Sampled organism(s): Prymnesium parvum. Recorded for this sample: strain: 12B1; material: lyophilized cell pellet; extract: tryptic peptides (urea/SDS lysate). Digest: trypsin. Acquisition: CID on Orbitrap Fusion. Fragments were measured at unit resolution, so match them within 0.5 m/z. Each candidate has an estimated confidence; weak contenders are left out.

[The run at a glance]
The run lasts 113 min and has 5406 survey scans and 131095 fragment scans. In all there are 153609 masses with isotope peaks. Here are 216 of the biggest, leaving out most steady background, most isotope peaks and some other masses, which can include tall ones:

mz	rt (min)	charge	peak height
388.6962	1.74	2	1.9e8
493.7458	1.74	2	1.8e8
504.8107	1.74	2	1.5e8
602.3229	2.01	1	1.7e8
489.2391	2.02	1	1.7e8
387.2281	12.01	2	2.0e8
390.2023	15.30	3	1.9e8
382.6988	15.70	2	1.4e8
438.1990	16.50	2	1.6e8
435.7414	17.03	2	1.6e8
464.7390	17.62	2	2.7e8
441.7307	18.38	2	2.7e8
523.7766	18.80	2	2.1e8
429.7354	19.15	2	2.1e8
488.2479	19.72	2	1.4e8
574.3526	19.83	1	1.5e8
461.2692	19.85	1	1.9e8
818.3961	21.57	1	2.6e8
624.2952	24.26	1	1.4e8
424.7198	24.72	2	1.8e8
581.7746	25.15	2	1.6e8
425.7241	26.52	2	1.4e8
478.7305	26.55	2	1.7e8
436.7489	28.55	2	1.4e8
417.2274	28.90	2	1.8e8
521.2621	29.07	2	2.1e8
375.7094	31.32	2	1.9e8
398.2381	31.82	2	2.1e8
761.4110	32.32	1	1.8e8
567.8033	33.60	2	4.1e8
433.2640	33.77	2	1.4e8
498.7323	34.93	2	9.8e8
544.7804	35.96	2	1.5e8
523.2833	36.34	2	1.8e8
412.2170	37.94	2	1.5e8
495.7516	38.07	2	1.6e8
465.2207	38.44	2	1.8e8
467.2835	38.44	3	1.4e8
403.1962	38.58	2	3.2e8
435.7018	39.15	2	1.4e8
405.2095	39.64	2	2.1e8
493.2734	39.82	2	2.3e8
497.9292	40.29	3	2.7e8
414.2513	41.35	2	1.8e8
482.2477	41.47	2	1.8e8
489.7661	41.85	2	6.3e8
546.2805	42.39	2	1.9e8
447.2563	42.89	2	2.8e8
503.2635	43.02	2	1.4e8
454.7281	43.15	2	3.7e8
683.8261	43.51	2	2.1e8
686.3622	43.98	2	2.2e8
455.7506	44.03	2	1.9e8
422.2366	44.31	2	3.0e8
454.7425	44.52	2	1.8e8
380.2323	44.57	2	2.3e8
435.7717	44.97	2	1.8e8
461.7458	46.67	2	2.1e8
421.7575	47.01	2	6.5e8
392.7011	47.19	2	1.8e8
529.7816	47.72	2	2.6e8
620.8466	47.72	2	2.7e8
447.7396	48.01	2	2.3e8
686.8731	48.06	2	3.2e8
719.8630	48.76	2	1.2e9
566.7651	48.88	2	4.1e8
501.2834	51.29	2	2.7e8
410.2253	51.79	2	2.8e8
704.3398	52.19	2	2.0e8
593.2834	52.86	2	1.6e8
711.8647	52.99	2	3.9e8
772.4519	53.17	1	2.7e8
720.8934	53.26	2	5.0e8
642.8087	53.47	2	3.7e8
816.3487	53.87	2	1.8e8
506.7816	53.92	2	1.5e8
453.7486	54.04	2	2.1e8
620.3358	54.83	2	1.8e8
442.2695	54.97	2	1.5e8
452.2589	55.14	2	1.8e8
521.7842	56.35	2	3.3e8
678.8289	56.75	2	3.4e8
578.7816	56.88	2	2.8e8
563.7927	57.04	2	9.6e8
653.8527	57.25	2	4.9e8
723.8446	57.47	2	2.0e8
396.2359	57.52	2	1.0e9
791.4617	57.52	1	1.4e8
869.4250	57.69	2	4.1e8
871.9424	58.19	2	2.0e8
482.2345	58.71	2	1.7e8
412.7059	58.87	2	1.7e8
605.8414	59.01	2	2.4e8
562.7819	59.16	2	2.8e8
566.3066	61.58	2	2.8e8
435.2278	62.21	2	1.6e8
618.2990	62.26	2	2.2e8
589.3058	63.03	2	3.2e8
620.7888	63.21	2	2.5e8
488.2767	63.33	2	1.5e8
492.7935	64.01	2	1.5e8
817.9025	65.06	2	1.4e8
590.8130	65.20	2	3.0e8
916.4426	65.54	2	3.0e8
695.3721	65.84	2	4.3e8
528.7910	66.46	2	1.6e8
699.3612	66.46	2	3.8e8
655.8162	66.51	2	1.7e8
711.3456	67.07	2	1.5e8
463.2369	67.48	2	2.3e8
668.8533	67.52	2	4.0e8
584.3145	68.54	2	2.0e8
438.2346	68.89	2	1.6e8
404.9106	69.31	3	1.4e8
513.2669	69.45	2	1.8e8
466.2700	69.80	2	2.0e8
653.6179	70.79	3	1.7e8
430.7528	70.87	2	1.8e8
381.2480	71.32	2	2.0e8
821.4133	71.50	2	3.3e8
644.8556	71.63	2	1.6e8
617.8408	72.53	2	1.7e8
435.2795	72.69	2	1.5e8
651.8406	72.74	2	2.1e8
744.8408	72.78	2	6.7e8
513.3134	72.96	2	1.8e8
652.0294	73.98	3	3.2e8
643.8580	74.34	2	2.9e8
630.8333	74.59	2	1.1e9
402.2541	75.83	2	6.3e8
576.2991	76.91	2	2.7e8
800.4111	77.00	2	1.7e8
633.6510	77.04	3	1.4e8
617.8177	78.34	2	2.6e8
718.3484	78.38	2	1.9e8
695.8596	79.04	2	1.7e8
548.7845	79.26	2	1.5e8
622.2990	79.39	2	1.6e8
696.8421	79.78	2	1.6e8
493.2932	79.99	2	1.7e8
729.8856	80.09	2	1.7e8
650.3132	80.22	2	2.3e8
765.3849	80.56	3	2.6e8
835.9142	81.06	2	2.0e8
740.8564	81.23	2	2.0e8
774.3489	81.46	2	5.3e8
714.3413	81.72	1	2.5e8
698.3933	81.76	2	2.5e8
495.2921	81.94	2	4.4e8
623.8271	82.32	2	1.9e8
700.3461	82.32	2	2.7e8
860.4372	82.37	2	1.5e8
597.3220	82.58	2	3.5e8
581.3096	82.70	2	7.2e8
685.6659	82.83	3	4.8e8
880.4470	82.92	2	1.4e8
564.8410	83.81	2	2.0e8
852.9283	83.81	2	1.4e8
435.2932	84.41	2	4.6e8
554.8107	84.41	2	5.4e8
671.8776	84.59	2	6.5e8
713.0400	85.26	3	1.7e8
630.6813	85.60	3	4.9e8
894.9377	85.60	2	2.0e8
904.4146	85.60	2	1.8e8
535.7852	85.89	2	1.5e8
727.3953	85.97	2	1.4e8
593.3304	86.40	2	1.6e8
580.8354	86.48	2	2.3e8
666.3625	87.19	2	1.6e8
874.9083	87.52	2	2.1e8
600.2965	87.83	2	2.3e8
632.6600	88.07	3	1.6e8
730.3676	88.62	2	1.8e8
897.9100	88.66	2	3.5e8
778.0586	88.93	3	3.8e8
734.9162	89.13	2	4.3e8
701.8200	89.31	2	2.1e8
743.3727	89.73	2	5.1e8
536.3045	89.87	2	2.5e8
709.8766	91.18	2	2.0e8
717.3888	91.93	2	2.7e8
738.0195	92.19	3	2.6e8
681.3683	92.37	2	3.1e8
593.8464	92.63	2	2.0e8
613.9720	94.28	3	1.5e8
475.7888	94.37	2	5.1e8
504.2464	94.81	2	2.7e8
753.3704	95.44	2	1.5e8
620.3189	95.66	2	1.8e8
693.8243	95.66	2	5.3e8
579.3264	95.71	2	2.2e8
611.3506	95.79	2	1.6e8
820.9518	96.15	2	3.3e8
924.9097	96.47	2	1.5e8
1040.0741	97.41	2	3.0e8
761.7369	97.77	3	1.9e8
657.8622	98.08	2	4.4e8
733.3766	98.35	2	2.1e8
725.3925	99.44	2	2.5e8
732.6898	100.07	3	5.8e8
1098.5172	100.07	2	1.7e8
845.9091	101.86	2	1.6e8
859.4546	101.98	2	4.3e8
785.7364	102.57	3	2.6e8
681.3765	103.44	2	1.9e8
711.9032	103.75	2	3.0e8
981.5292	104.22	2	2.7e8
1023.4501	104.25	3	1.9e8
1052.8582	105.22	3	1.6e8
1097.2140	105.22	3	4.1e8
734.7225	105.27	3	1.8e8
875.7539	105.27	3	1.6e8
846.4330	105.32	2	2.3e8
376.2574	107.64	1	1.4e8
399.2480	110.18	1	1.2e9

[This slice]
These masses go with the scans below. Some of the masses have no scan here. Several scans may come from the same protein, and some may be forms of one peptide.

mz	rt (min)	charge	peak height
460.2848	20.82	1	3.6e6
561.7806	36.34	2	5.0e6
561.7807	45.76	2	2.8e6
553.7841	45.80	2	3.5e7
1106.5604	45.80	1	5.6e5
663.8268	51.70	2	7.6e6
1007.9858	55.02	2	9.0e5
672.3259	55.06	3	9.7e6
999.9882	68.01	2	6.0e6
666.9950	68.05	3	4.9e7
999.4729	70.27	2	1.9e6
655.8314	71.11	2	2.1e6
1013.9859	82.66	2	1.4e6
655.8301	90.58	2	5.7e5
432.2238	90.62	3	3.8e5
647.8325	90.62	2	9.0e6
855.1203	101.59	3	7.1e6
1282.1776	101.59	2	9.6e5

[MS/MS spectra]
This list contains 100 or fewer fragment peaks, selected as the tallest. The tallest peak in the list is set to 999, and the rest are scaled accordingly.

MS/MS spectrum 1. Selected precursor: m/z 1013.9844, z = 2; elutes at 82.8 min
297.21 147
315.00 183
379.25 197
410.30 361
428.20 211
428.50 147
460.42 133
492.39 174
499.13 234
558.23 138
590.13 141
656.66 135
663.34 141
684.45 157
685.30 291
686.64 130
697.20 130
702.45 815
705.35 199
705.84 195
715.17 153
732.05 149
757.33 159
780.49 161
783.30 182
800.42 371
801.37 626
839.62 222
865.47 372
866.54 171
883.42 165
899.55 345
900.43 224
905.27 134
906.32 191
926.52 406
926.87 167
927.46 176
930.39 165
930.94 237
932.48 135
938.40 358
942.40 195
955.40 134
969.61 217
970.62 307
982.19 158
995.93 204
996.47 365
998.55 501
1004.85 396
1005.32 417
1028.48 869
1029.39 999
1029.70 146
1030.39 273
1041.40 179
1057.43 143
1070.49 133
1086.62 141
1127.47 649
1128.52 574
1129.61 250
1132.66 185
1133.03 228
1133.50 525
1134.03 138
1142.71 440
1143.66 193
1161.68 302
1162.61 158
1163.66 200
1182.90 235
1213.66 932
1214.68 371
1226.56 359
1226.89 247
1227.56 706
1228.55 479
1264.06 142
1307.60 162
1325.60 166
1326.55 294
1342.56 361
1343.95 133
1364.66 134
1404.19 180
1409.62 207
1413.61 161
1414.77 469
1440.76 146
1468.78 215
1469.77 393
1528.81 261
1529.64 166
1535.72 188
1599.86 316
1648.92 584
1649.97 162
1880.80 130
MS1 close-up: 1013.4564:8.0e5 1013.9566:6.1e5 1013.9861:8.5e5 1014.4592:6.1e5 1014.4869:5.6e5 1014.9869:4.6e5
Hits:
#1 [Formyl]-QGTIADAEATDSHPIITMK: strong, 90%
Ions assigned: 1213.66 [y11]; 702.45 [y6]; 1648.92 [b16]; 1142.71 [y10]; 1005.32 [prec-H2O++]; 926.52 [y8]; 800.42 [y15++]; 1214.68 [y11 13C]; 1342.56 [y12]; 410.30 [b4-H2O]; 1599.86 [y15]; 685.30 [b7]; 1528.81 [y14]; 499.13 [b5]; 839.62 [y7]; 428.20 [b4]; 379.25 [y3]; 1143.66 [y10 13C]; 1535.72 [b15]; 315.00 [b3]; 1041.40 [y9]; 492.39 [y4]; 1325.60 [b13]; 1529.64 [y14 13C]; 1649.97 [b16 13C]; 1307.60 [b13-H2O]; 1413.61 [y13]; 684.45 [y6-H2O]; 297.21 [b3-H2O]; 1880.80 [b18]

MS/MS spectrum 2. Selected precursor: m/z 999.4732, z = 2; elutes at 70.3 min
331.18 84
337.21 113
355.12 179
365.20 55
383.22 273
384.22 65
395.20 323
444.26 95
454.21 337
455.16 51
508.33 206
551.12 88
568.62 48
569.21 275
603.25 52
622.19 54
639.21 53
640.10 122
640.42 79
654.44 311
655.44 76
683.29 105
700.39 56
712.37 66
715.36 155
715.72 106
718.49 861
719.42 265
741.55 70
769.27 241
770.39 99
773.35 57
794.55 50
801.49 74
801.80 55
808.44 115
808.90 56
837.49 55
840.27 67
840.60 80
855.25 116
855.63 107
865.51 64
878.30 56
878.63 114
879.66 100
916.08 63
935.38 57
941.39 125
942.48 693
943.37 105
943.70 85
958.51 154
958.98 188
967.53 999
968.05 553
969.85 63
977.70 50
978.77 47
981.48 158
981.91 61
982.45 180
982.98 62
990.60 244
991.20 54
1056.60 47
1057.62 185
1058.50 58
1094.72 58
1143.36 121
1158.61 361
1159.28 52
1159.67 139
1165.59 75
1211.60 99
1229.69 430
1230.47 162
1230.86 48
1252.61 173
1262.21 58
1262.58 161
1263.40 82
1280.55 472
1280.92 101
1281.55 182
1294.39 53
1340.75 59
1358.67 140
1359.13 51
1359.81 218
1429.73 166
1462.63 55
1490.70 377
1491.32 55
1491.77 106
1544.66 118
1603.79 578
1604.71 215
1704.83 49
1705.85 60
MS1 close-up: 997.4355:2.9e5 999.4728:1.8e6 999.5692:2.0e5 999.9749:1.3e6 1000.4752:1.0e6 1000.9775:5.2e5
Hits:
#1 [Gln->pyro-Glu]-QGTIADAEATDSHPIITM[Oxidation]K: very strong, 99%
Ions assigned: 718.49 [y6]; 942.48 [y8]; 1603.79 [b16]; 1280.55 [b13]; 1229.69 [y11]; 1490.70 [b15]; 1158.61 [y10]; 454.21 [b5]; 395.20 [y3]; 569.21 [b6]; 383.22 [b4]; 719.42 [y6 13C]; 990.60 [prec-H2O++]; 769.27 [b8]; 1604.71 [b16 13C]; 508.33 [y4]; 1057.62 [y9]; 355.12 [a4]; 1252.61 [a13]; 1429.73 [y13]; 1262.58 [b13-H2O]; 715.36 [y13++]; 1358.67 [y12]; 941.39 [b10]; 1143.36 [b12]; 1544.66 [y14]; 808.44 [y15++]; 855.63 [y7]; 943.37 [y8 13C]; 770.39 [b8 13C]; 1211.60 [y11-H2O]; 1263.40 [b13-H2O 13C]; 640.42 [b7]; 840.27 [b9]; 384.22 [b4 13C]; 1705.85 [b17 13C]; 1340.75 [y12-H2O]; 1058.50 [y9 13C]; 700.39 [y6-H2O]; 365.20 [b4-H2O]; 837.49 [y7-H2O]; 1462.63 [a15]; 622.19 [b7-H2O]; 455.16 [b5 13C]; 1704.83 [b17]; 1056.60 [b11]

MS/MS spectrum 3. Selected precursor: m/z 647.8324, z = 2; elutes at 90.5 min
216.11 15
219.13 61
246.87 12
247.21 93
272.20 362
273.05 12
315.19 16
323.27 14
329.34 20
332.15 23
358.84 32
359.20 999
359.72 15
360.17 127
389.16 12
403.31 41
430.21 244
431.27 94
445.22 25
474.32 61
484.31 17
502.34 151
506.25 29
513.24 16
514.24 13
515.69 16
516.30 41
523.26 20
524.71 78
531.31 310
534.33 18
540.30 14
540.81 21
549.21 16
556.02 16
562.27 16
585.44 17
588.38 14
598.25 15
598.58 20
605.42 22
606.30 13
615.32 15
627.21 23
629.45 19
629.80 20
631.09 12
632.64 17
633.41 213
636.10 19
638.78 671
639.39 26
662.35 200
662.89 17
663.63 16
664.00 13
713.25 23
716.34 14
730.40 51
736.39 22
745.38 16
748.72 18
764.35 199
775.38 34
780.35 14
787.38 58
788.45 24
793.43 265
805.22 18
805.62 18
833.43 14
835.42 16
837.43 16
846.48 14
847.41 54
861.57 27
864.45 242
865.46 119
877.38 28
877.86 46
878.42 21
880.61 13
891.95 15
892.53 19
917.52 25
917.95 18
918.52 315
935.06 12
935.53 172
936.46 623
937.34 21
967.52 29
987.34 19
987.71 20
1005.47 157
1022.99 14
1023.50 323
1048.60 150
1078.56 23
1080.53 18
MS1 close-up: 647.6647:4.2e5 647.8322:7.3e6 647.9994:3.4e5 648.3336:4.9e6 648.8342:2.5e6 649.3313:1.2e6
Hits:
#1 VFLAAMMTASPR: very strong, 99%
Ions assigned: 359.20 [y3]; 638.78 [prec-H2O++]; 936.46 [b9]; 272.20 [y2]; 1023.50 [b10]; 918.52 [b9-H2O]; 531.31 [y5]; 793.43 [y7]; 430.21 [y4]; 864.45 [y8]; 633.41 [b6]; 662.35 [y6]; 764.35 [b7]; 935.53 [y9]; 1005.47 [b10-H2O]; 502.34 [b5]; 1048.60 [y10]; 865.46 [b8]; 431.27 [b4]; 247.21 [b2]; 524.71 [y10++]; 219.13 [a2]; 474.32 [a5]; 403.31 [a4]; 775.38 [y7-H2O]; 917.52 [y9-H2O]; 736.39 [a7]; 605.42 [a6]; 937.34 [b9 13C]

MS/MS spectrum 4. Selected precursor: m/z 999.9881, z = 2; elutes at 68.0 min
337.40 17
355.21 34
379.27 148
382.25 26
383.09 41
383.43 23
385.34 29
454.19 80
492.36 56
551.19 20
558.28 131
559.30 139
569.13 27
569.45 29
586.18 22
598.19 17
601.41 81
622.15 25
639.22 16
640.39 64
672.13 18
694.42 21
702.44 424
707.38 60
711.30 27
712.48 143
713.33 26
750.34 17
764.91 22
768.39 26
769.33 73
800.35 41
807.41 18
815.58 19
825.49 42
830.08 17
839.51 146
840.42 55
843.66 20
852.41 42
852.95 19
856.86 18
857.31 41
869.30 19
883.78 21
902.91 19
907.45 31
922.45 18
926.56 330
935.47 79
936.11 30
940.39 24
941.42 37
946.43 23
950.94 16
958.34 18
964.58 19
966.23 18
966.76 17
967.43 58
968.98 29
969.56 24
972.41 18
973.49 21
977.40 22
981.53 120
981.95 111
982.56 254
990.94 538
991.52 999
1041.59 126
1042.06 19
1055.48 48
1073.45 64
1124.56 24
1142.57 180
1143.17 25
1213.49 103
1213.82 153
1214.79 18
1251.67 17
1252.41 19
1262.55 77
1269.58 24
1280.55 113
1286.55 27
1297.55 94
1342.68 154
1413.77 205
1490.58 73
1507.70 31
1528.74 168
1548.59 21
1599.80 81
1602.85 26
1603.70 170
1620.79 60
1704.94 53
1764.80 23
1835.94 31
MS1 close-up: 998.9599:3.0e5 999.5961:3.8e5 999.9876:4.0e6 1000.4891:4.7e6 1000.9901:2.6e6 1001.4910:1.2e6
Compared with scan 1, the neutral mass is about 27.99 Da lighter. Shared peaks include that scan's y9, y10, y11, y12, y13, y14, y15 and y15++. Moved by the same mass: scan 1's b13 to 1297.55, b15 to 1507.70, b16 to 1620.79.
Hits:
#1 QGTIADAEATDSHPIITMK: very strong, 99%
Ions assigned: 990.94 [prec-H2O++]; 702.44 [y6]; 926.56 [y8]; 1413.77 [y13]; 1142.57 [y10]; 1603.70 [b16-NH3]; 1528.74 [y14]; 1342.68 [y12]; 1213.82 [y11]; 379.27 [y3]; 839.51 [y7]; 558.28 [a6]; 1041.59 [y9]; 1280.55 [b13-NH3]; 1297.55 [b13]; 1599.80 [y15]; 454.19 [b5-NH3]; 769.33 [b8-NH3]; 640.39 [b7-NH3]; 1073.45 [b11]; 707.38 [y13++]; 1620.79 [b16]; 492.36 [y4]; 1704.94 [b17-NH3]; 1055.48 [b11-H2O]; 383.09 [b4-NH3]; 800.35 [y15++]; 941.42 [b10-NH3]; 907.45 [y17++]; 1835.94 [b18-NH3]; 1507.70 [b15]; 936.11 [y18++]; 569.13 [b6-NH3]; 1602.85 [b16-H2O]; 382.25 [b4-H2O]; 768.39 [b8-H2O]; 1269.58 [a13]; 940.39 [b10-H2O]; 1124.56 [y10-H2O]; 586.18 [b6]; 764.91 [y14++]; 1214.79 [y11 13C]

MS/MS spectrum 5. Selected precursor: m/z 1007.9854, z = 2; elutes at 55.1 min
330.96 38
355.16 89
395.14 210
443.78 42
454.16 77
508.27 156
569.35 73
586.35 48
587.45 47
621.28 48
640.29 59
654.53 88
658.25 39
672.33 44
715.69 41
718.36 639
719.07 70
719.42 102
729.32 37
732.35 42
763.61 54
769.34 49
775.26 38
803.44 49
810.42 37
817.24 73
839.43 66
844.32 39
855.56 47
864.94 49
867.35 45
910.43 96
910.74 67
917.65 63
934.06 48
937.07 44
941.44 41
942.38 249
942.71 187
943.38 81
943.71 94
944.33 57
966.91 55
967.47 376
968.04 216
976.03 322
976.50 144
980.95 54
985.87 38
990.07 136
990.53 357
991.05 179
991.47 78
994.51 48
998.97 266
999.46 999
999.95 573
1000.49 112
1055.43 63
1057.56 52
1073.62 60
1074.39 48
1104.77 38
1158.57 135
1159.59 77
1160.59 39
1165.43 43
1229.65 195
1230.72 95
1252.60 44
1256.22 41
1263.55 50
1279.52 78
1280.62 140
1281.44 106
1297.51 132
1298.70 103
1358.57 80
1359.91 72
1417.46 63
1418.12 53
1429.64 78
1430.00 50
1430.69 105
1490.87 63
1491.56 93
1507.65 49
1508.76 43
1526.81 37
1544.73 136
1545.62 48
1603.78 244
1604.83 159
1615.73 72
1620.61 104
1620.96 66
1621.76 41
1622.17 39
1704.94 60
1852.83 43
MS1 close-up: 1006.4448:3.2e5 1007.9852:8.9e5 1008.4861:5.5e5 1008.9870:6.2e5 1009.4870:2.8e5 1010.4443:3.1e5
Compared with scan 4, this peptide measures about 15.99 Da heavier. Recurring here: that scan's b6, b13 and b15. Moved by the same mass: scan 4's y3 to 395.14, y4 to 508.27, y6 to 718.36, y7 to 855.56, y8 to 942.38.
Hits:
#1 QGTIADAEATDSHPIITM[Oxidation]K: very strong, 99%
Ions assigned: 999.46 [prec-H2O++]; 718.36 [y6]; 999.95 [prec-NH3++]; 942.38 [y8]; 1603.78 [b16-NH3]; 395.14 [y3]; 1229.65 [y11]; 1604.83 [b16-NH3 13C]; 508.27 [y4]; 1280.62 [b13-NH3]; 1544.73 [y14]; 1158.57 [y10]; 1297.51 [b13]; 1281.44 [b13-NH3 13C]; 1298.70 [b13 13C]; 1230.72 [y11 13C]; 1358.57 [y12]; 1279.52 [b13-H2O]; 1429.64 [y13]; 454.16 [b5-NH3]; 1159.59 [y10 13C]; 569.35 [b6-NH3]; 1615.73 [y15]; 839.43 [b9-H2O]; 1055.43 [b11-H2O]; 640.29 [b7-NH3]; 1057.56 [y9]; 769.34 [b8-NH3]; 864.94 [y16++]; 1507.65 [b15]; 621.28 [y5]; 586.35 [b6]; 1545.62 [y14 13C]; 855.56 [y7]; 1508.76 [b15 13C]; 941.44 [b10-NH3]

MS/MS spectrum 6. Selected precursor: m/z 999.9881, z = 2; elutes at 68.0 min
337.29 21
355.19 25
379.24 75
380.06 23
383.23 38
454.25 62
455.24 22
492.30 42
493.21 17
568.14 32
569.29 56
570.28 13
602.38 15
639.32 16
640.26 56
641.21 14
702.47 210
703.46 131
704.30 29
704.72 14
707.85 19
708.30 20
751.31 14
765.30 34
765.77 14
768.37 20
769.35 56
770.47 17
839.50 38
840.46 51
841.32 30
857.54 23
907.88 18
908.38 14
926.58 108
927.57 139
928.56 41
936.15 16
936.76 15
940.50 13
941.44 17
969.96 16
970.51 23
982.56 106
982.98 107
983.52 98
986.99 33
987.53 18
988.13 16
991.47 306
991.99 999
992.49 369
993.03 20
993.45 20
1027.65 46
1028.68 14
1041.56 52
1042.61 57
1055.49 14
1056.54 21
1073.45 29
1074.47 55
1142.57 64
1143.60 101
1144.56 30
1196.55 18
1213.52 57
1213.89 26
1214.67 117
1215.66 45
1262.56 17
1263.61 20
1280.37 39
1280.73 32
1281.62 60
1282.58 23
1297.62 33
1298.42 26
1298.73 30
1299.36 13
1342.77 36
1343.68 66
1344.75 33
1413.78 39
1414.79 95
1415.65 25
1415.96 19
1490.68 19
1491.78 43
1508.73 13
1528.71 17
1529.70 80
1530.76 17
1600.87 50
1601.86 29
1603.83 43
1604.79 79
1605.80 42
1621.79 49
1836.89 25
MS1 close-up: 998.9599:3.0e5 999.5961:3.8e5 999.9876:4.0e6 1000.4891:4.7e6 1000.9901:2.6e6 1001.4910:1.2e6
Same precursor as scan 4 and at about the same time. Recurring here: scan 4's b13, y3, y4, y6, y8, y9, y12 and y13.
Hits:
#1 QGTIADAEATDSHPIITMK: very strong, 99%
Ions assigned: 702.47 [y6]; 926.58 [y8]; 1143.60 [b12-NH3]; 379.24 [y3]; 454.25 [b5-NH3]; 569.29 [b6-NH3]; 769.35 [b8-NH3]; 640.26 [b7-NH3]; 1041.56 [y9]; 840.46 [b9-NH3]; 1603.83 [b16-NH3]; 492.30 [y4]; 1413.78 [y13]; 383.23 [b4-NH3]; 1342.77 [y12]; 1297.62 [b13]; 1144.56 [b12-NH3 13C]; 841.32 [b9-NH3 13C]; 1073.45 [b11]; 380.06 [y3 13C]; 455.24 [b5-NH3 13C]; 1056.54 [b11-NH3]; 770.47 [b8-NH3 13C]; 493.21 [y4 13C]; 641.21 [b7-NH3 13C]; 1055.49 [b11-H2O]; 940.50 [b10-H2O]; 570.28 [b6-NH3 13C]

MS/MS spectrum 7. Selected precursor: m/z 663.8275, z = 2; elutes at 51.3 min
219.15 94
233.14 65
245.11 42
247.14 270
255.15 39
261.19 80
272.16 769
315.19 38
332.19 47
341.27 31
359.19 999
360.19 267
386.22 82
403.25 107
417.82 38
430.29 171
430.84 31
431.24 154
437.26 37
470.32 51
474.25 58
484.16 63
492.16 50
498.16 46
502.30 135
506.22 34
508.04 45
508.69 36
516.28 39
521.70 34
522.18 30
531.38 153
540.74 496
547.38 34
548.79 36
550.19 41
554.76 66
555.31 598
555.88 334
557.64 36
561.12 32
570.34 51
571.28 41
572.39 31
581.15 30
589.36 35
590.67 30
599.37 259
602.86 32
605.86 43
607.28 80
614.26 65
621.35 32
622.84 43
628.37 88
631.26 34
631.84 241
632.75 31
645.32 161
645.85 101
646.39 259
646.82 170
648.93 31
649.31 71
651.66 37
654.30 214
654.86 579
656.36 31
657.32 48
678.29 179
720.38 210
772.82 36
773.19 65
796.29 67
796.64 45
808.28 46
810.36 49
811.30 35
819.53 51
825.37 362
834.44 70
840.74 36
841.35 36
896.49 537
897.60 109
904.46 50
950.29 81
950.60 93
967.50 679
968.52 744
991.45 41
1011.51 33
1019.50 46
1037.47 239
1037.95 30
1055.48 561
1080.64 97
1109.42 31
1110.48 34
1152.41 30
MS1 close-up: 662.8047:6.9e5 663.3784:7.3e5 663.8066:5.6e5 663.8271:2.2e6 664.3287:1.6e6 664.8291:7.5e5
Relative to scan 3, this peptide measures about 31.99 Da heavier. The peaks in common include that scan's b2, b4, b5, y2, y3, y4 and y5. Moved by the same mass: scan 3's b7 to 796.29, b9 to 968.52, b10 to 1055.48, y7 to 825.37, y8 to 896.49.
Hits:
#1 VFLAAM[Oxidation]M[Oxidation]TASPR: very strong, 99%
Ions assigned: 359.19 [y3]; 272.16 [y2]; 968.52 [b9]; 967.50 [y9]; 654.86 [prec-H2O++]; 1055.48 [b10]; 896.49 [y8]; 540.74 [y10++]; 825.37 [y7]; 247.14 [b2]; 360.19 [b3]; 1037.47 [b10-H2O]; 678.29 [y6]; 430.29 [y4]; 431.24 [b4]; 531.38 [y5]; 502.30 [b5]; 897.60 [y8 13C]; 403.25 [a4]; 1080.64 [y10]; 219.15 [a2]; 649.31 [b6]; 796.29 [b7]; 474.25 [a5]; 332.19 [a3]; 255.15 [y2-NH3]; 631.26 [b6-H2O]; 621.35 [a6]; 341.27 [y3-H2O]

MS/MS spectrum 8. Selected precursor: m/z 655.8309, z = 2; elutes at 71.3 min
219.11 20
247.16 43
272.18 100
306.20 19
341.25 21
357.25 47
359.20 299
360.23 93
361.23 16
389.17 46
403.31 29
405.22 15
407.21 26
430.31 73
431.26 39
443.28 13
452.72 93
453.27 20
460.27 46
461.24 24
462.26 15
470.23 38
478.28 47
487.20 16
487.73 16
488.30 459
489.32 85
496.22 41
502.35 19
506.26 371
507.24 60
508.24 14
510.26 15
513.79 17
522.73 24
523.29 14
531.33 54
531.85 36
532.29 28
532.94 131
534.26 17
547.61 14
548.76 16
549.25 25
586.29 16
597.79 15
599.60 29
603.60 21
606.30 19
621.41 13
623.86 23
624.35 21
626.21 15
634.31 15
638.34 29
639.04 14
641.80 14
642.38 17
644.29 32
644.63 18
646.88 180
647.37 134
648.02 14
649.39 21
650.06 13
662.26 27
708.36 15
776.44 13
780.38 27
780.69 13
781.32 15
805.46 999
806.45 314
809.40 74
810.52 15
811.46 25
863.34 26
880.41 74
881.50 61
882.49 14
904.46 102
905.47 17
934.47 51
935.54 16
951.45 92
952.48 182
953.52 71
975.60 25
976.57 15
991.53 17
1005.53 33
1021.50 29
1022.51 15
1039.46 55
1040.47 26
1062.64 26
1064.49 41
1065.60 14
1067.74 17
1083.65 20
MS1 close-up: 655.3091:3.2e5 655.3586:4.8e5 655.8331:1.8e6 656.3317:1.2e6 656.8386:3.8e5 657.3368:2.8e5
Compared with scan 7, the neutral mass is about 15.99 Da lighter. The peaks in common include that scan's b2, b3, b4, b6, y2, y3, y4 and y5. Moved by the same mass: scan 7's b7 to 780.38, b9 to 952.48, b10 to 1039.46, y6 to 662.26, y7 to 809.40.
Hits:
#1 VFLAAM[Oxidation]MTASPR: very strong, 99%
Ions assigned: 359.20 [y3]; 952.48 [b9]; 646.88 [prec-H2O++]; 532.94 [y10++]; 272.18 [y2]; 360.23 [b3]; 951.45 [y9]; 809.40 [y7]; 880.41 [y8]; 430.31 [y4]; 953.52 [b9 13C]; 1039.46 [b10]; 531.33 [y5]; 247.16 [b2]; 1064.49 [y10]; 431.26 [b4]; 644.29 [y6-H2O]; 403.31 [a4]; 1021.50 [b10-H2O]; 662.26 [y6]; 780.38 [b7]; 1040.47 [b10 13C]; 341.25 [y3-H2O]; 649.39 [b6]; 219.11 [a2]; 361.23 [b3 13C]; 1022.51 [b10-H2O 13C]; 810.52 [y7 13C]; 1065.60 [y10 13C]

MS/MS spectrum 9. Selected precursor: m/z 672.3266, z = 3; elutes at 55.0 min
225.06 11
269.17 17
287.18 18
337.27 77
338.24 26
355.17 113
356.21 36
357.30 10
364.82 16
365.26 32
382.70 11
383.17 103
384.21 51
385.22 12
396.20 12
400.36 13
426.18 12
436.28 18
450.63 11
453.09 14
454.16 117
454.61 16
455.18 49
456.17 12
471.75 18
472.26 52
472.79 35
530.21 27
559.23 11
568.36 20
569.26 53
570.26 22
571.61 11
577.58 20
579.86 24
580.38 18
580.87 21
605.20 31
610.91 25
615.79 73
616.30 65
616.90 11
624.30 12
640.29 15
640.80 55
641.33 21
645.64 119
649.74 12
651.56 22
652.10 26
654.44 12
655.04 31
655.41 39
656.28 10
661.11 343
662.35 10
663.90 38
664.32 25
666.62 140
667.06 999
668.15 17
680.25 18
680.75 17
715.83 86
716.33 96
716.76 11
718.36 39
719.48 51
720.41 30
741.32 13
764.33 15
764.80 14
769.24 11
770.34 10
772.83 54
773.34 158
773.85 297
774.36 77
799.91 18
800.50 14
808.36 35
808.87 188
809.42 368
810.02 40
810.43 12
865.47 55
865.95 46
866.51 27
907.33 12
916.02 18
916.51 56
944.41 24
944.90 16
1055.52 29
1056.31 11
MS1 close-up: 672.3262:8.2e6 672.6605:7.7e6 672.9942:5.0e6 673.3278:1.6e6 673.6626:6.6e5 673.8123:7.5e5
Against scan 4, the neutral mass is about 16.00 Da heavier. Moved by the same mass, divided by the ion's charge: that scan's y6 to 718.36, y13++ to 715.83, y14++ to 773.34.
Hits:
#1 QGTIADAEATDSHPIITM[Oxidation]K: very strong, 99%
Ions assigned: 808.87 [y15++]; 773.34 [y14++]; 666.62 [prec-H2O+++]; 454.16 [b5-NH3]; 383.17 [b4-NH3]; 715.83 [y13++]; 569.26 [b6-NH3]; 718.36 [y6]; 579.86 [y10++]; 570.26 [b6-NH3 13C]

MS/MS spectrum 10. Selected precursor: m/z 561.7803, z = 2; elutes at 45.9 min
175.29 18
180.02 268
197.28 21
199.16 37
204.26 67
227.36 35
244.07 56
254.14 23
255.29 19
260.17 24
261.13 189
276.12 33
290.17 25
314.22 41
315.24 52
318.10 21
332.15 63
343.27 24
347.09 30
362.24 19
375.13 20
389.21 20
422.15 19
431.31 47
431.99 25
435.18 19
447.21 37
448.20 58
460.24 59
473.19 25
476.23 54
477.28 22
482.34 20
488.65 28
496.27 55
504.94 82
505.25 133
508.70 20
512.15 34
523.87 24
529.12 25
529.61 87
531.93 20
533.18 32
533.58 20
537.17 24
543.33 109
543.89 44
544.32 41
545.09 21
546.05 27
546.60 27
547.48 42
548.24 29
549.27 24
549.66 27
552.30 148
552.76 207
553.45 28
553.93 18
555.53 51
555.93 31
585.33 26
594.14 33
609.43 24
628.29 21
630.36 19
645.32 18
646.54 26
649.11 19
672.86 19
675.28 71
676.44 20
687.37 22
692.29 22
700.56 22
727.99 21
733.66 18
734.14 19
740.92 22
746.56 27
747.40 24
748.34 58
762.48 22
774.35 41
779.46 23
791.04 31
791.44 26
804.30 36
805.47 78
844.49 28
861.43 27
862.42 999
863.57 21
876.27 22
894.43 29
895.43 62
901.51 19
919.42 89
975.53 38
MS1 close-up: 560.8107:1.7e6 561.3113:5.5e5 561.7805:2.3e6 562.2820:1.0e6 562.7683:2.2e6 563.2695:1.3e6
Hits:
#1 IM[Oxidation]GPNYVQGK: very strong, 99%
Ions assigned: 862.42 [y8]; 552.76 [prec-H2O++]; 261.13 [b2]; 505.25 [y9++]; 919.42 [b8]; 805.47 [y7]; 675.28 [b6-NH3]; 332.15 [y3]; 431.31 [y4]; 774.35 [b7-NH3]; 314.22 [y3-H2O]; 791.44 [b7]; 290.17 [a3]; 692.29 [b6]; 318.10 [b3]; 863.57 [y8 13C]; 676.44 [b6-NH3 13C]

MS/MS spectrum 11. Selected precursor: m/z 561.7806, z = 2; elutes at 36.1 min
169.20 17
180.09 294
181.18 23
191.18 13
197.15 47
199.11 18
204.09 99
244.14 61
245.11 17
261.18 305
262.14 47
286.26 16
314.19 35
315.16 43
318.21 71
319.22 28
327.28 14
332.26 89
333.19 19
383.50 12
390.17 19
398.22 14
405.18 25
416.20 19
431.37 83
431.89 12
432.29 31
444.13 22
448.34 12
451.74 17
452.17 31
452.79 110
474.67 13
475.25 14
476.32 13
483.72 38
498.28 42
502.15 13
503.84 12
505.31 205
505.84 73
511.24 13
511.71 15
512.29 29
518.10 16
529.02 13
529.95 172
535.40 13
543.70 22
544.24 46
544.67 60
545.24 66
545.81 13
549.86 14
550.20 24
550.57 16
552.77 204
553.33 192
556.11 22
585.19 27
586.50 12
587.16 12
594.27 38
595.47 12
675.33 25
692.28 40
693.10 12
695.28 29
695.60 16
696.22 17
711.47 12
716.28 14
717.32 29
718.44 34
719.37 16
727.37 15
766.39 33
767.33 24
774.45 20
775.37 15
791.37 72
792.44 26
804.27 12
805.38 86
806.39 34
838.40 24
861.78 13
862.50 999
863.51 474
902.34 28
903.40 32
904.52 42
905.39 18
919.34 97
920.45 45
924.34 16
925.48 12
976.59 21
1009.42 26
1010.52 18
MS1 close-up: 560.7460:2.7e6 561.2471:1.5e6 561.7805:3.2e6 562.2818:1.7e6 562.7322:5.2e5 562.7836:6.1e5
Same precursor as scan 10, but 10 min earlier. Shared peaks include scan 10's b6, b7, b8, y3, y4, y7, y8 and y9++.
Hits:
#1 IM[Oxidation]GPNYVQGK: very strong, 99%
Ions assigned: 862.50 [y8]; 863.51 [y8 13C]; 261.18 [b2]; 505.31 [y9++]; 552.77 [prec-H2O++]; 204.09 [y2]; 919.34 [b8]; 332.26 [y3]; 805.38 [y7]; 431.37 [y4]; 791.37 [b7]; 318.21 [b3]; 920.45 [b8 13C]; 315.16 [y3-NH3]; 692.28 [b6]; 594.27 [y5]; 314.19 [y3-H2O]; 806.39 [y7 13C]; 512.29 [b5-NH3]; 792.44 [b7 13C]; 1009.42 [y9]; 675.33 [b6-NH3]; 976.59 [b9]; 774.45 [b7-NH3]; 1010.52 [y9 13C]; 693.10 [b6 13C]

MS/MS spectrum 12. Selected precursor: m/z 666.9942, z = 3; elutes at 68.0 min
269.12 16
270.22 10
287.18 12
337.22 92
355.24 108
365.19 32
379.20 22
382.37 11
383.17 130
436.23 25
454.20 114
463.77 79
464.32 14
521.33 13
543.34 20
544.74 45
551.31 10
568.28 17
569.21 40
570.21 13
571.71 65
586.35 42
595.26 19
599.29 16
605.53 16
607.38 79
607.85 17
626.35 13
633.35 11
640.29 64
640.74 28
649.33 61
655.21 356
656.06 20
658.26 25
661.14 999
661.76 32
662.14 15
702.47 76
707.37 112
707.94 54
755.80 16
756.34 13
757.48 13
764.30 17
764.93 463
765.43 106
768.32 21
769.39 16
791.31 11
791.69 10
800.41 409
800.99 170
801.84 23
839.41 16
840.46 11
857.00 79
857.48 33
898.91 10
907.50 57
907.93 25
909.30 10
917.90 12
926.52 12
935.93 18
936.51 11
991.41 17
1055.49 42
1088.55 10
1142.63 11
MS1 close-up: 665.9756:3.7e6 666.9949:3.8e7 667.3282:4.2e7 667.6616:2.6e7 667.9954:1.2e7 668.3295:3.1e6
The same neutral mass as scan 4, at another charge and at about the same time. Shared peaks include scan 4's b6, y3, y6, y13++, y14++, y15++ and y17++.
Hits:
#1 QGTIADAEATDSHPIITMK: very strong, 99%
Ions assigned: 661.14 [prec-H2O+++]; 764.93 [y14++]; 800.41 [y15++]; 383.17 [b4-NH3]; 454.20 [b5-NH3]; 707.37 [y13++]; 463.77 [y8++]; 607.38 [y11++]; 857.00 [y16++]; 702.47 [y6]; 649.33 [b13++]; 907.50 [y17++]; 1055.49 [b11-H2O]; 586.35 [b6]; 569.21 [b6-NH3]; 857.48 [b9]; 379.20 [y3]; 768.32 [b8-H2O]; 570.21 [b6-NH3 13C]

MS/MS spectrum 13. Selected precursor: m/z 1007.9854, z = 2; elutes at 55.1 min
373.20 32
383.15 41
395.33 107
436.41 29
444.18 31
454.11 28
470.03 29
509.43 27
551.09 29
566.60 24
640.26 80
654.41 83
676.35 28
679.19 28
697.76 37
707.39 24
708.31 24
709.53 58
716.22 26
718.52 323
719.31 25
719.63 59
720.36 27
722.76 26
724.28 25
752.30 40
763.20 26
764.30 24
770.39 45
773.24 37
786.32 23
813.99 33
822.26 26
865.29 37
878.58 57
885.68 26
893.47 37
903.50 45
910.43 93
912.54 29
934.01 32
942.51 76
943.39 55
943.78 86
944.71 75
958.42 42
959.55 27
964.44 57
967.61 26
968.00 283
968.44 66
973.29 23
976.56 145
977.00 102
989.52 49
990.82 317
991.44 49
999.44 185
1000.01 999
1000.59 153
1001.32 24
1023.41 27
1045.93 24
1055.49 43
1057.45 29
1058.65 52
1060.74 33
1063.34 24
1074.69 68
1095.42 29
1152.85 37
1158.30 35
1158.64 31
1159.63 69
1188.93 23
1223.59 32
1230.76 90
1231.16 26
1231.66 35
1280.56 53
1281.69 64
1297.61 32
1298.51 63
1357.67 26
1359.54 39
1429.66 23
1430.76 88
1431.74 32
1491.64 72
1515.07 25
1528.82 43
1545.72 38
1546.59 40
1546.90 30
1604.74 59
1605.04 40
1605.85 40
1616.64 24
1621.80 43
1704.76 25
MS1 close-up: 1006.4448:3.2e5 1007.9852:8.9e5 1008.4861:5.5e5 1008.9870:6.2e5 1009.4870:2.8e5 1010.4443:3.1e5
Same precursor as scan 5 and at about the same time. The peaks in common include that scan's b13, y3, y6, y8 and y10.
Hits:
#1 QGTIADAEATDSHPIITM[Oxidation]K: very strong, 99%
Ions assigned: 718.52 [y6]; 395.33 [y3]; 640.26 [b7-NH3]; 942.51 [y8]; 943.39 [y8 13C]; 1280.56 [b13-NH3]; 1055.49 [b11-H2O]; 958.42 [b10]; 383.15 [b4-NH3]; 1297.61 [b13]; 1158.64 [y10]; 959.55 [b10 13C]; 786.32 [b8]

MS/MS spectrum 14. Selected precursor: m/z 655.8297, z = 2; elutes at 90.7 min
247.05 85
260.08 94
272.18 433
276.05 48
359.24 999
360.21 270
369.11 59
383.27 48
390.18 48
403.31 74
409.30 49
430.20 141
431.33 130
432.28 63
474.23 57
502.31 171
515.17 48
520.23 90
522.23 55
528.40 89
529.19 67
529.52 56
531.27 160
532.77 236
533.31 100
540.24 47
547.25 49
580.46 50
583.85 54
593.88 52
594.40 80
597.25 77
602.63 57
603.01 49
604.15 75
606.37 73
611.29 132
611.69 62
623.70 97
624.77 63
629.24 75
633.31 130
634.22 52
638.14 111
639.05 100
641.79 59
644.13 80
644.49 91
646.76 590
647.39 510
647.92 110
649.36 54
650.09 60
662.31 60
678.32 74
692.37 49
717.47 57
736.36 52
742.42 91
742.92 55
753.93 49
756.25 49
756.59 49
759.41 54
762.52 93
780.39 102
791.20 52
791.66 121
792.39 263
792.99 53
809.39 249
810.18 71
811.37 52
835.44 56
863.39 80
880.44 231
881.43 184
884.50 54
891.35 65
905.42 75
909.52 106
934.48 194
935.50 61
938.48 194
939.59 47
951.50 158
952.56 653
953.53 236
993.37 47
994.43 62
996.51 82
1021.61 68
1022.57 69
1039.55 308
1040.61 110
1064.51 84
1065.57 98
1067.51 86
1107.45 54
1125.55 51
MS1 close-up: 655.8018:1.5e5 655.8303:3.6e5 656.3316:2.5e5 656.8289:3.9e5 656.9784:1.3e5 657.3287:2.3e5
Same precursor as scan 8, but 19 min later. The peaks in common include scan 8's y4, y5, y6, y7, y8, y9, y10 and y10++.
Hits:
#1 VFLAAM[Oxidation]MTASPR: weak, 60%
#2 VFLAAMM[Oxidation]TASPR: weak, 40%
Ions assigned under the best match: 359.24 [y3]; 952.56 [b9]; 646.76 [prec-H2O++]; 272.18 [y2]; 1039.55 [b10]; 360.21 [b3]; 792.39 [y7-NH3]; 809.39 [y7]; 953.53 [b9 13C]; 532.77 [y10++]; 880.44 [y8]; 934.48 [b9-H2O or y9-NH3]; 502.31 [b5]; 531.27 [y5]; 951.50 [y9]; 430.20 [y4]; 431.33 [b4]; 1040.61 [b10 13C]; 780.39 [b7]; 247.05 [b2]; 1064.51 [y10]; 863.39 [y8-NH3 or b8-H2O]; 403.31 [a4]; 606.37 [y11++]; 1021.61 [b10-H2O]; 662.31 [y6]; 649.36 [b6]

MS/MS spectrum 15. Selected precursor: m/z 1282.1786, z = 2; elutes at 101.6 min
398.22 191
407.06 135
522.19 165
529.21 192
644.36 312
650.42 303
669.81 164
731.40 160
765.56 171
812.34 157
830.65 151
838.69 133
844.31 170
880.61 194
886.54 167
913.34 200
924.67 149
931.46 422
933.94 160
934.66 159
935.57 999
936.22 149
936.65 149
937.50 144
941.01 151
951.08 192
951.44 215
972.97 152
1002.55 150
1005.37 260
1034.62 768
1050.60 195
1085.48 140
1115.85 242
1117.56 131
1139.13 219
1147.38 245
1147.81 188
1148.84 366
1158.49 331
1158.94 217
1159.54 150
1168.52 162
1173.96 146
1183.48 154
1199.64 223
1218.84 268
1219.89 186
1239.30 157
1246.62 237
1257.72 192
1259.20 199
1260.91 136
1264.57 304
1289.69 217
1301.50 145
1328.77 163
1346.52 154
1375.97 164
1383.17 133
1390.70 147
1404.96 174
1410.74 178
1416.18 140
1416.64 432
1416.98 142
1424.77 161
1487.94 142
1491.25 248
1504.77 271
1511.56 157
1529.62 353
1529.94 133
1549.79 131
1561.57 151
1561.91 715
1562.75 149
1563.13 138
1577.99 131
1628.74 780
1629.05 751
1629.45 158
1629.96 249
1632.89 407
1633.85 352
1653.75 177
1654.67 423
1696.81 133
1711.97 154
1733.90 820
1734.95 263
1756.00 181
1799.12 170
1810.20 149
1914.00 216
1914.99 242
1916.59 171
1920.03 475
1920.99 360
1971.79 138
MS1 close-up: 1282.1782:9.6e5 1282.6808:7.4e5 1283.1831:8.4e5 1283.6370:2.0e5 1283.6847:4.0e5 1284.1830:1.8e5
Hits:
#1 KTEAVDSVTAGNTAALVGIDQYLVK: very strong, 99%
Ions assigned: 935.57 [y8]; 1733.90 [y17]; 1628.74 [b17]; 1034.62 [y9]; 1561.91 [y15]; 1920.03 [y19]; 1416.64 [b15]; 931.46 [b9]; 1632.89 [y16]; 1920.99 [y19 13C]; 1529.62 [b16]; 1633.85 [y16 13C]; 644.36 [b6]; 650.42 [y5]; 1504.77 [y14]; 1218.84 [y11]; 1734.95 [y17 13C]; 1914.99 [b20 13C]; 1289.69 [y12]; 1914.00 [b20]; 913.34 [b9-H2O]; 529.21 [b5]; 1147.81 [y10]; 1219.89 [y11 13C]; 765.56 [y6 or b16++]; 1799.12 [b19]; 522.19 [y4]; 731.40 [b7]; 812.34 [b8-H2O]; 830.65 [b8]; 1002.55 [b10]; 1562.75 [y15 13C]; 1390.70 [y13]

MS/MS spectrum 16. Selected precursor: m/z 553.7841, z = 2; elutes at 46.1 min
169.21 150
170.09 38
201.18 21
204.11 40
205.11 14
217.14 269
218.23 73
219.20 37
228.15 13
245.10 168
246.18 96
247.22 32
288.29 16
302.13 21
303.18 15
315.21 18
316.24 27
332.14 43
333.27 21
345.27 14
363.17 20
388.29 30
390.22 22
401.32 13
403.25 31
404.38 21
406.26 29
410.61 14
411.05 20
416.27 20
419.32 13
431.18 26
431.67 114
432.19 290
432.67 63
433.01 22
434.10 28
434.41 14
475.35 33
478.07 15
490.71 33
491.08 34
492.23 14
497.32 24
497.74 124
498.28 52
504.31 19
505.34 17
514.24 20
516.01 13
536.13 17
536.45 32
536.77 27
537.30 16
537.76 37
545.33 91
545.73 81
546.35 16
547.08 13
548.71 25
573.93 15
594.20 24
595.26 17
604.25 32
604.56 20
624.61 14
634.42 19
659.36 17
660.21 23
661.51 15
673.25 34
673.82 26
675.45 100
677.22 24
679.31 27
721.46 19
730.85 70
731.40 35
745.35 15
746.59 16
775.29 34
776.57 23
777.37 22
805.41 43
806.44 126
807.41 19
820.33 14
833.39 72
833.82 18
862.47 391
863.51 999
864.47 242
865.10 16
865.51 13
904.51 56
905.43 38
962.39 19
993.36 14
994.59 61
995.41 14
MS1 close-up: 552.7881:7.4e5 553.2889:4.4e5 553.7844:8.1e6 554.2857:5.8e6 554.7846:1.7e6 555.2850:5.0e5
Compared with scan 10, the neutral mass is about 15.99 Da lighter. Recurring here: scan 10's y3, y4, y7 and y8. Moved by the same mass, divided by the ion's charge: scan 10's b2 to 245.10, b3 to 302.13, b7 to 775.29, y9++ to 497.74.
Hits:
#1 IMGPNYVQGK: very strong, 99%
Ions assigned: 862.47 [y8]; 432.19 [y8++]; 217.14 [a2]; 245.10 [b2]; 497.74 [y9++]; 545.73 [prec-NH3++]; 805.41 [y7]; 332.14 [y3]; 204.11 [y2]; 775.29 [b7]; 431.18 [y4]; 302.13 [b3]

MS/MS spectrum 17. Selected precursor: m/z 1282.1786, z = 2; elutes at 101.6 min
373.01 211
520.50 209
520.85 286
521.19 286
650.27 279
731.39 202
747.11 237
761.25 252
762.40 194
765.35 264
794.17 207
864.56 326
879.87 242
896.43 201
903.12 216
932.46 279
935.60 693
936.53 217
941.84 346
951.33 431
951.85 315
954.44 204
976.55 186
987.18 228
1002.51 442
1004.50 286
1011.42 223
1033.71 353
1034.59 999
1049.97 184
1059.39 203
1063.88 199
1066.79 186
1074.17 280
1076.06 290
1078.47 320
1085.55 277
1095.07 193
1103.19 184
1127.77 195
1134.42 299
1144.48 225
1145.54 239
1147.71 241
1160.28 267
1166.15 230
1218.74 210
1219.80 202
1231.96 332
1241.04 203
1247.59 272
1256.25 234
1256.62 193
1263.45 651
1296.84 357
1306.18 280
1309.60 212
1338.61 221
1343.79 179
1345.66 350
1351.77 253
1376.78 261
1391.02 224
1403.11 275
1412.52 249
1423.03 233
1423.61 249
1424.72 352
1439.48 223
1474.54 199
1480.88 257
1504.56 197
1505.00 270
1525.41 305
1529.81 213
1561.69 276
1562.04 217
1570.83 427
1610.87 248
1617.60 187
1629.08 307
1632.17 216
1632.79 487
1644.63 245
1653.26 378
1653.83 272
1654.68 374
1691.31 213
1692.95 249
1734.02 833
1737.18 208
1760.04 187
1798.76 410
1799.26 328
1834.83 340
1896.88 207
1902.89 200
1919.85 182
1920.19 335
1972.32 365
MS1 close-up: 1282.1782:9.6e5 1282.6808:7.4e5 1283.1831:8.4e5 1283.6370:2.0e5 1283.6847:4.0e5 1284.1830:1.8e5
The same precursor as scan 15 and at about the same time. The peaks in common include that scan's y10, y11, y13, y14, y15, y16, y17 and y19.
Hits:
#1 KTEAVDSVTAGNTAALVGIDQYLVK: very strong, 99%
Ions assigned: 1034.59 [y9]; 1734.02 [y17]; 935.60 [y8]; 1632.79 [y16]; 1002.51 [b10]; 1798.76 [b19]; 1345.66 [b14]; 1920.19 [y19]; 1629.08 [b17]; 650.27 [y5]; 1561.69 [y15]; 1505.00 [y14]; 765.35 [y6]; 1610.87 [b17-H2O]; 1147.71 [y10]; 1391.02 [y13]; 936.53 [y8 13C]; 1529.81 [b16]; 1218.74 [y11]; 1059.39 [b11]; 731.39 [b7]; 1219.80 [y11 13C]; 1256.62 [b13-H2O]; 1103.19 [y22++ or b22++]

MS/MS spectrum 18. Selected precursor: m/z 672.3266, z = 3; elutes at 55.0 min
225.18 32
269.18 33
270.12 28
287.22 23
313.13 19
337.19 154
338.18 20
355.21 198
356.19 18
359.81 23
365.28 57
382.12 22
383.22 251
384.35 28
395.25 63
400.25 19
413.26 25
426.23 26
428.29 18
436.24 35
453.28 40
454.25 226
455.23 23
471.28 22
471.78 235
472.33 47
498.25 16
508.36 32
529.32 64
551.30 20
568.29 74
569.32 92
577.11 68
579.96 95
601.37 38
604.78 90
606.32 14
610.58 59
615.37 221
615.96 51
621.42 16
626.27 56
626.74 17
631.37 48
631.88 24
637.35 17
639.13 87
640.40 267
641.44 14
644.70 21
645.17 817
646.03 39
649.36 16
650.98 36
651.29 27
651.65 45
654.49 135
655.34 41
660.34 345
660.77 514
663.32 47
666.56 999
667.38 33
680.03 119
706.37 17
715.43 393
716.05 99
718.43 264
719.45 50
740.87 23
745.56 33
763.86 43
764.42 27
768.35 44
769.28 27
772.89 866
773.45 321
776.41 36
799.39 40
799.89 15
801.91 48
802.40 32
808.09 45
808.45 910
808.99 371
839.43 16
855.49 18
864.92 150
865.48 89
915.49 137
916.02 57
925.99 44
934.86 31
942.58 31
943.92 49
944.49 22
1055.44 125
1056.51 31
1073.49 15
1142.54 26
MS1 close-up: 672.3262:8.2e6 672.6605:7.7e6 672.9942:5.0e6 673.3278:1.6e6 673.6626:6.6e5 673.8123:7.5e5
Same precursor as scan 9 and at about the same time. Shared peaks include that scan's y6, y10++, y13++, y14++ and y15++.
Hits:
#1 QGTIADAEATDSHPIITM[Oxidation]K: very strong, 99%
Ions assigned: 666.56 [prec-H2O+++]; 808.45 [y15++]; 772.89 [y14++]; 715.43 [y13++]; 640.40 [b13-H2O++ or b7-NH3]; 718.43 [y6]; 383.22 [b4-NH3]; 454.25 [b5-NH3]; 615.37 [y11++]; 864.92 [y16++]; 915.49 [y17++]; 1055.44 [b11-H2O]; 680.03 [y12++]; 579.96 [y10++]; 569.32 [b6-NH3]; 568.29 [b6-H2O]; 529.32 [y9++]; 395.25 [y3]; 719.45 [y6 13C]; 943.92 [y18++]; 768.35 [b8-H2O]; 453.28 [b5-H2O]; 508.36 [y4]; 1056.51 [b11-H2O 13C]; 942.58 [y8]; 384.35 [b4-NH3 13C]; 287.22 [b3]; 455.23 [b5-NH3 13C]; 471.28 [b5]; 1073.49 [b11]

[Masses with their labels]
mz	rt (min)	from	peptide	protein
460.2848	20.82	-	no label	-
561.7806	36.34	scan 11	IM[Oxidation]GPNYVQGK	Tr-type G domain-containing protein (A0AB34K9V7)
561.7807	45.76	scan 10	IM[Oxidation]GPNYVQGK	Tr-type G domain-containing protein (A0AB34K9V7)
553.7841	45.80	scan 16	IMGPNYVQGK	Tr-type G domain-containing protein (A0AB34K9V7)
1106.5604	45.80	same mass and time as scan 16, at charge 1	IMGPNYVQGK	Tr-type G domain-containing protein (A0AB34K9V7)
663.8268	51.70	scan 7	VFLAAM[Oxidation]M[Oxidation]TASPR	Tr-type G domain-containing protein (A0AB34K9V7)
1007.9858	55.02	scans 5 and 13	QGTIADAEATDSHPIITM[Oxidation]K	Tr-type G domain-containing protein (A0AB34K9V7)
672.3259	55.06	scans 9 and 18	QGTIADAEATDSHPIITM[Oxidation]K	Tr-type G domain-containing protein (A0AB34K9V7)
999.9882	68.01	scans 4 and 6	QGTIADAEATDSHPIITMK	Tr-type G domain-containing protein (A0AB34K9V7)
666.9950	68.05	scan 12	QGTIADAEATDSHPIITMK	Tr-type G domain-containing protein (A0AB34K9V7)
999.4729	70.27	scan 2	[Gln->pyro-Glu]-QGTIADAEATDSHPIITM[Oxidation]K	Tr-type G domain-containing protein (A0AB34K9V7)
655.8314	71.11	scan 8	VFLAAM[Oxidation]MTASPR	Tr-type G domain-containing protein (A0AB34K9V7)
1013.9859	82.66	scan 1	[Formyl]-QGTIADAEATDSHPIITMK	Tr-type G domain-containing protein (A0AB34K9V7)
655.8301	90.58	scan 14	VFLAAM[Oxidation]MTASPR (site uncertain)	Tr-type G domain-containing protein (A0AB34K9V7)
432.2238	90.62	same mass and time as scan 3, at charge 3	VFLAAMMTASPR	Tr-type G domain-containing protein (A0AB34K9V7)
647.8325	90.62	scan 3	VFLAAMMTASPR	Tr-type G domain-containing protein (A0AB34K9V7)
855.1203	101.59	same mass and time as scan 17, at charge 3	KTEAVDSVTAGNTAALVGIDQYLVK	Tr-type G domain-containing protein (A0AB34K9V7)
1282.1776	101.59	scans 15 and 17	KTEAVDSVTAGNTAALVGIDQYLVK	Tr-type G domain-containing protein (A0AB34K9V7)

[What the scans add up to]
- Scans 1, 2, 3, 4, 5, 6, 7, 8, 9, 10, 11, 12, 13, 14, 15, 16, 17 and 18: 4 peptides of Tr-type G domain-containing protein (AB1Y20_000861, A0AB34K9V7). These scans cover residues 421-430, 449-492 and 730-741 of its 861 residues.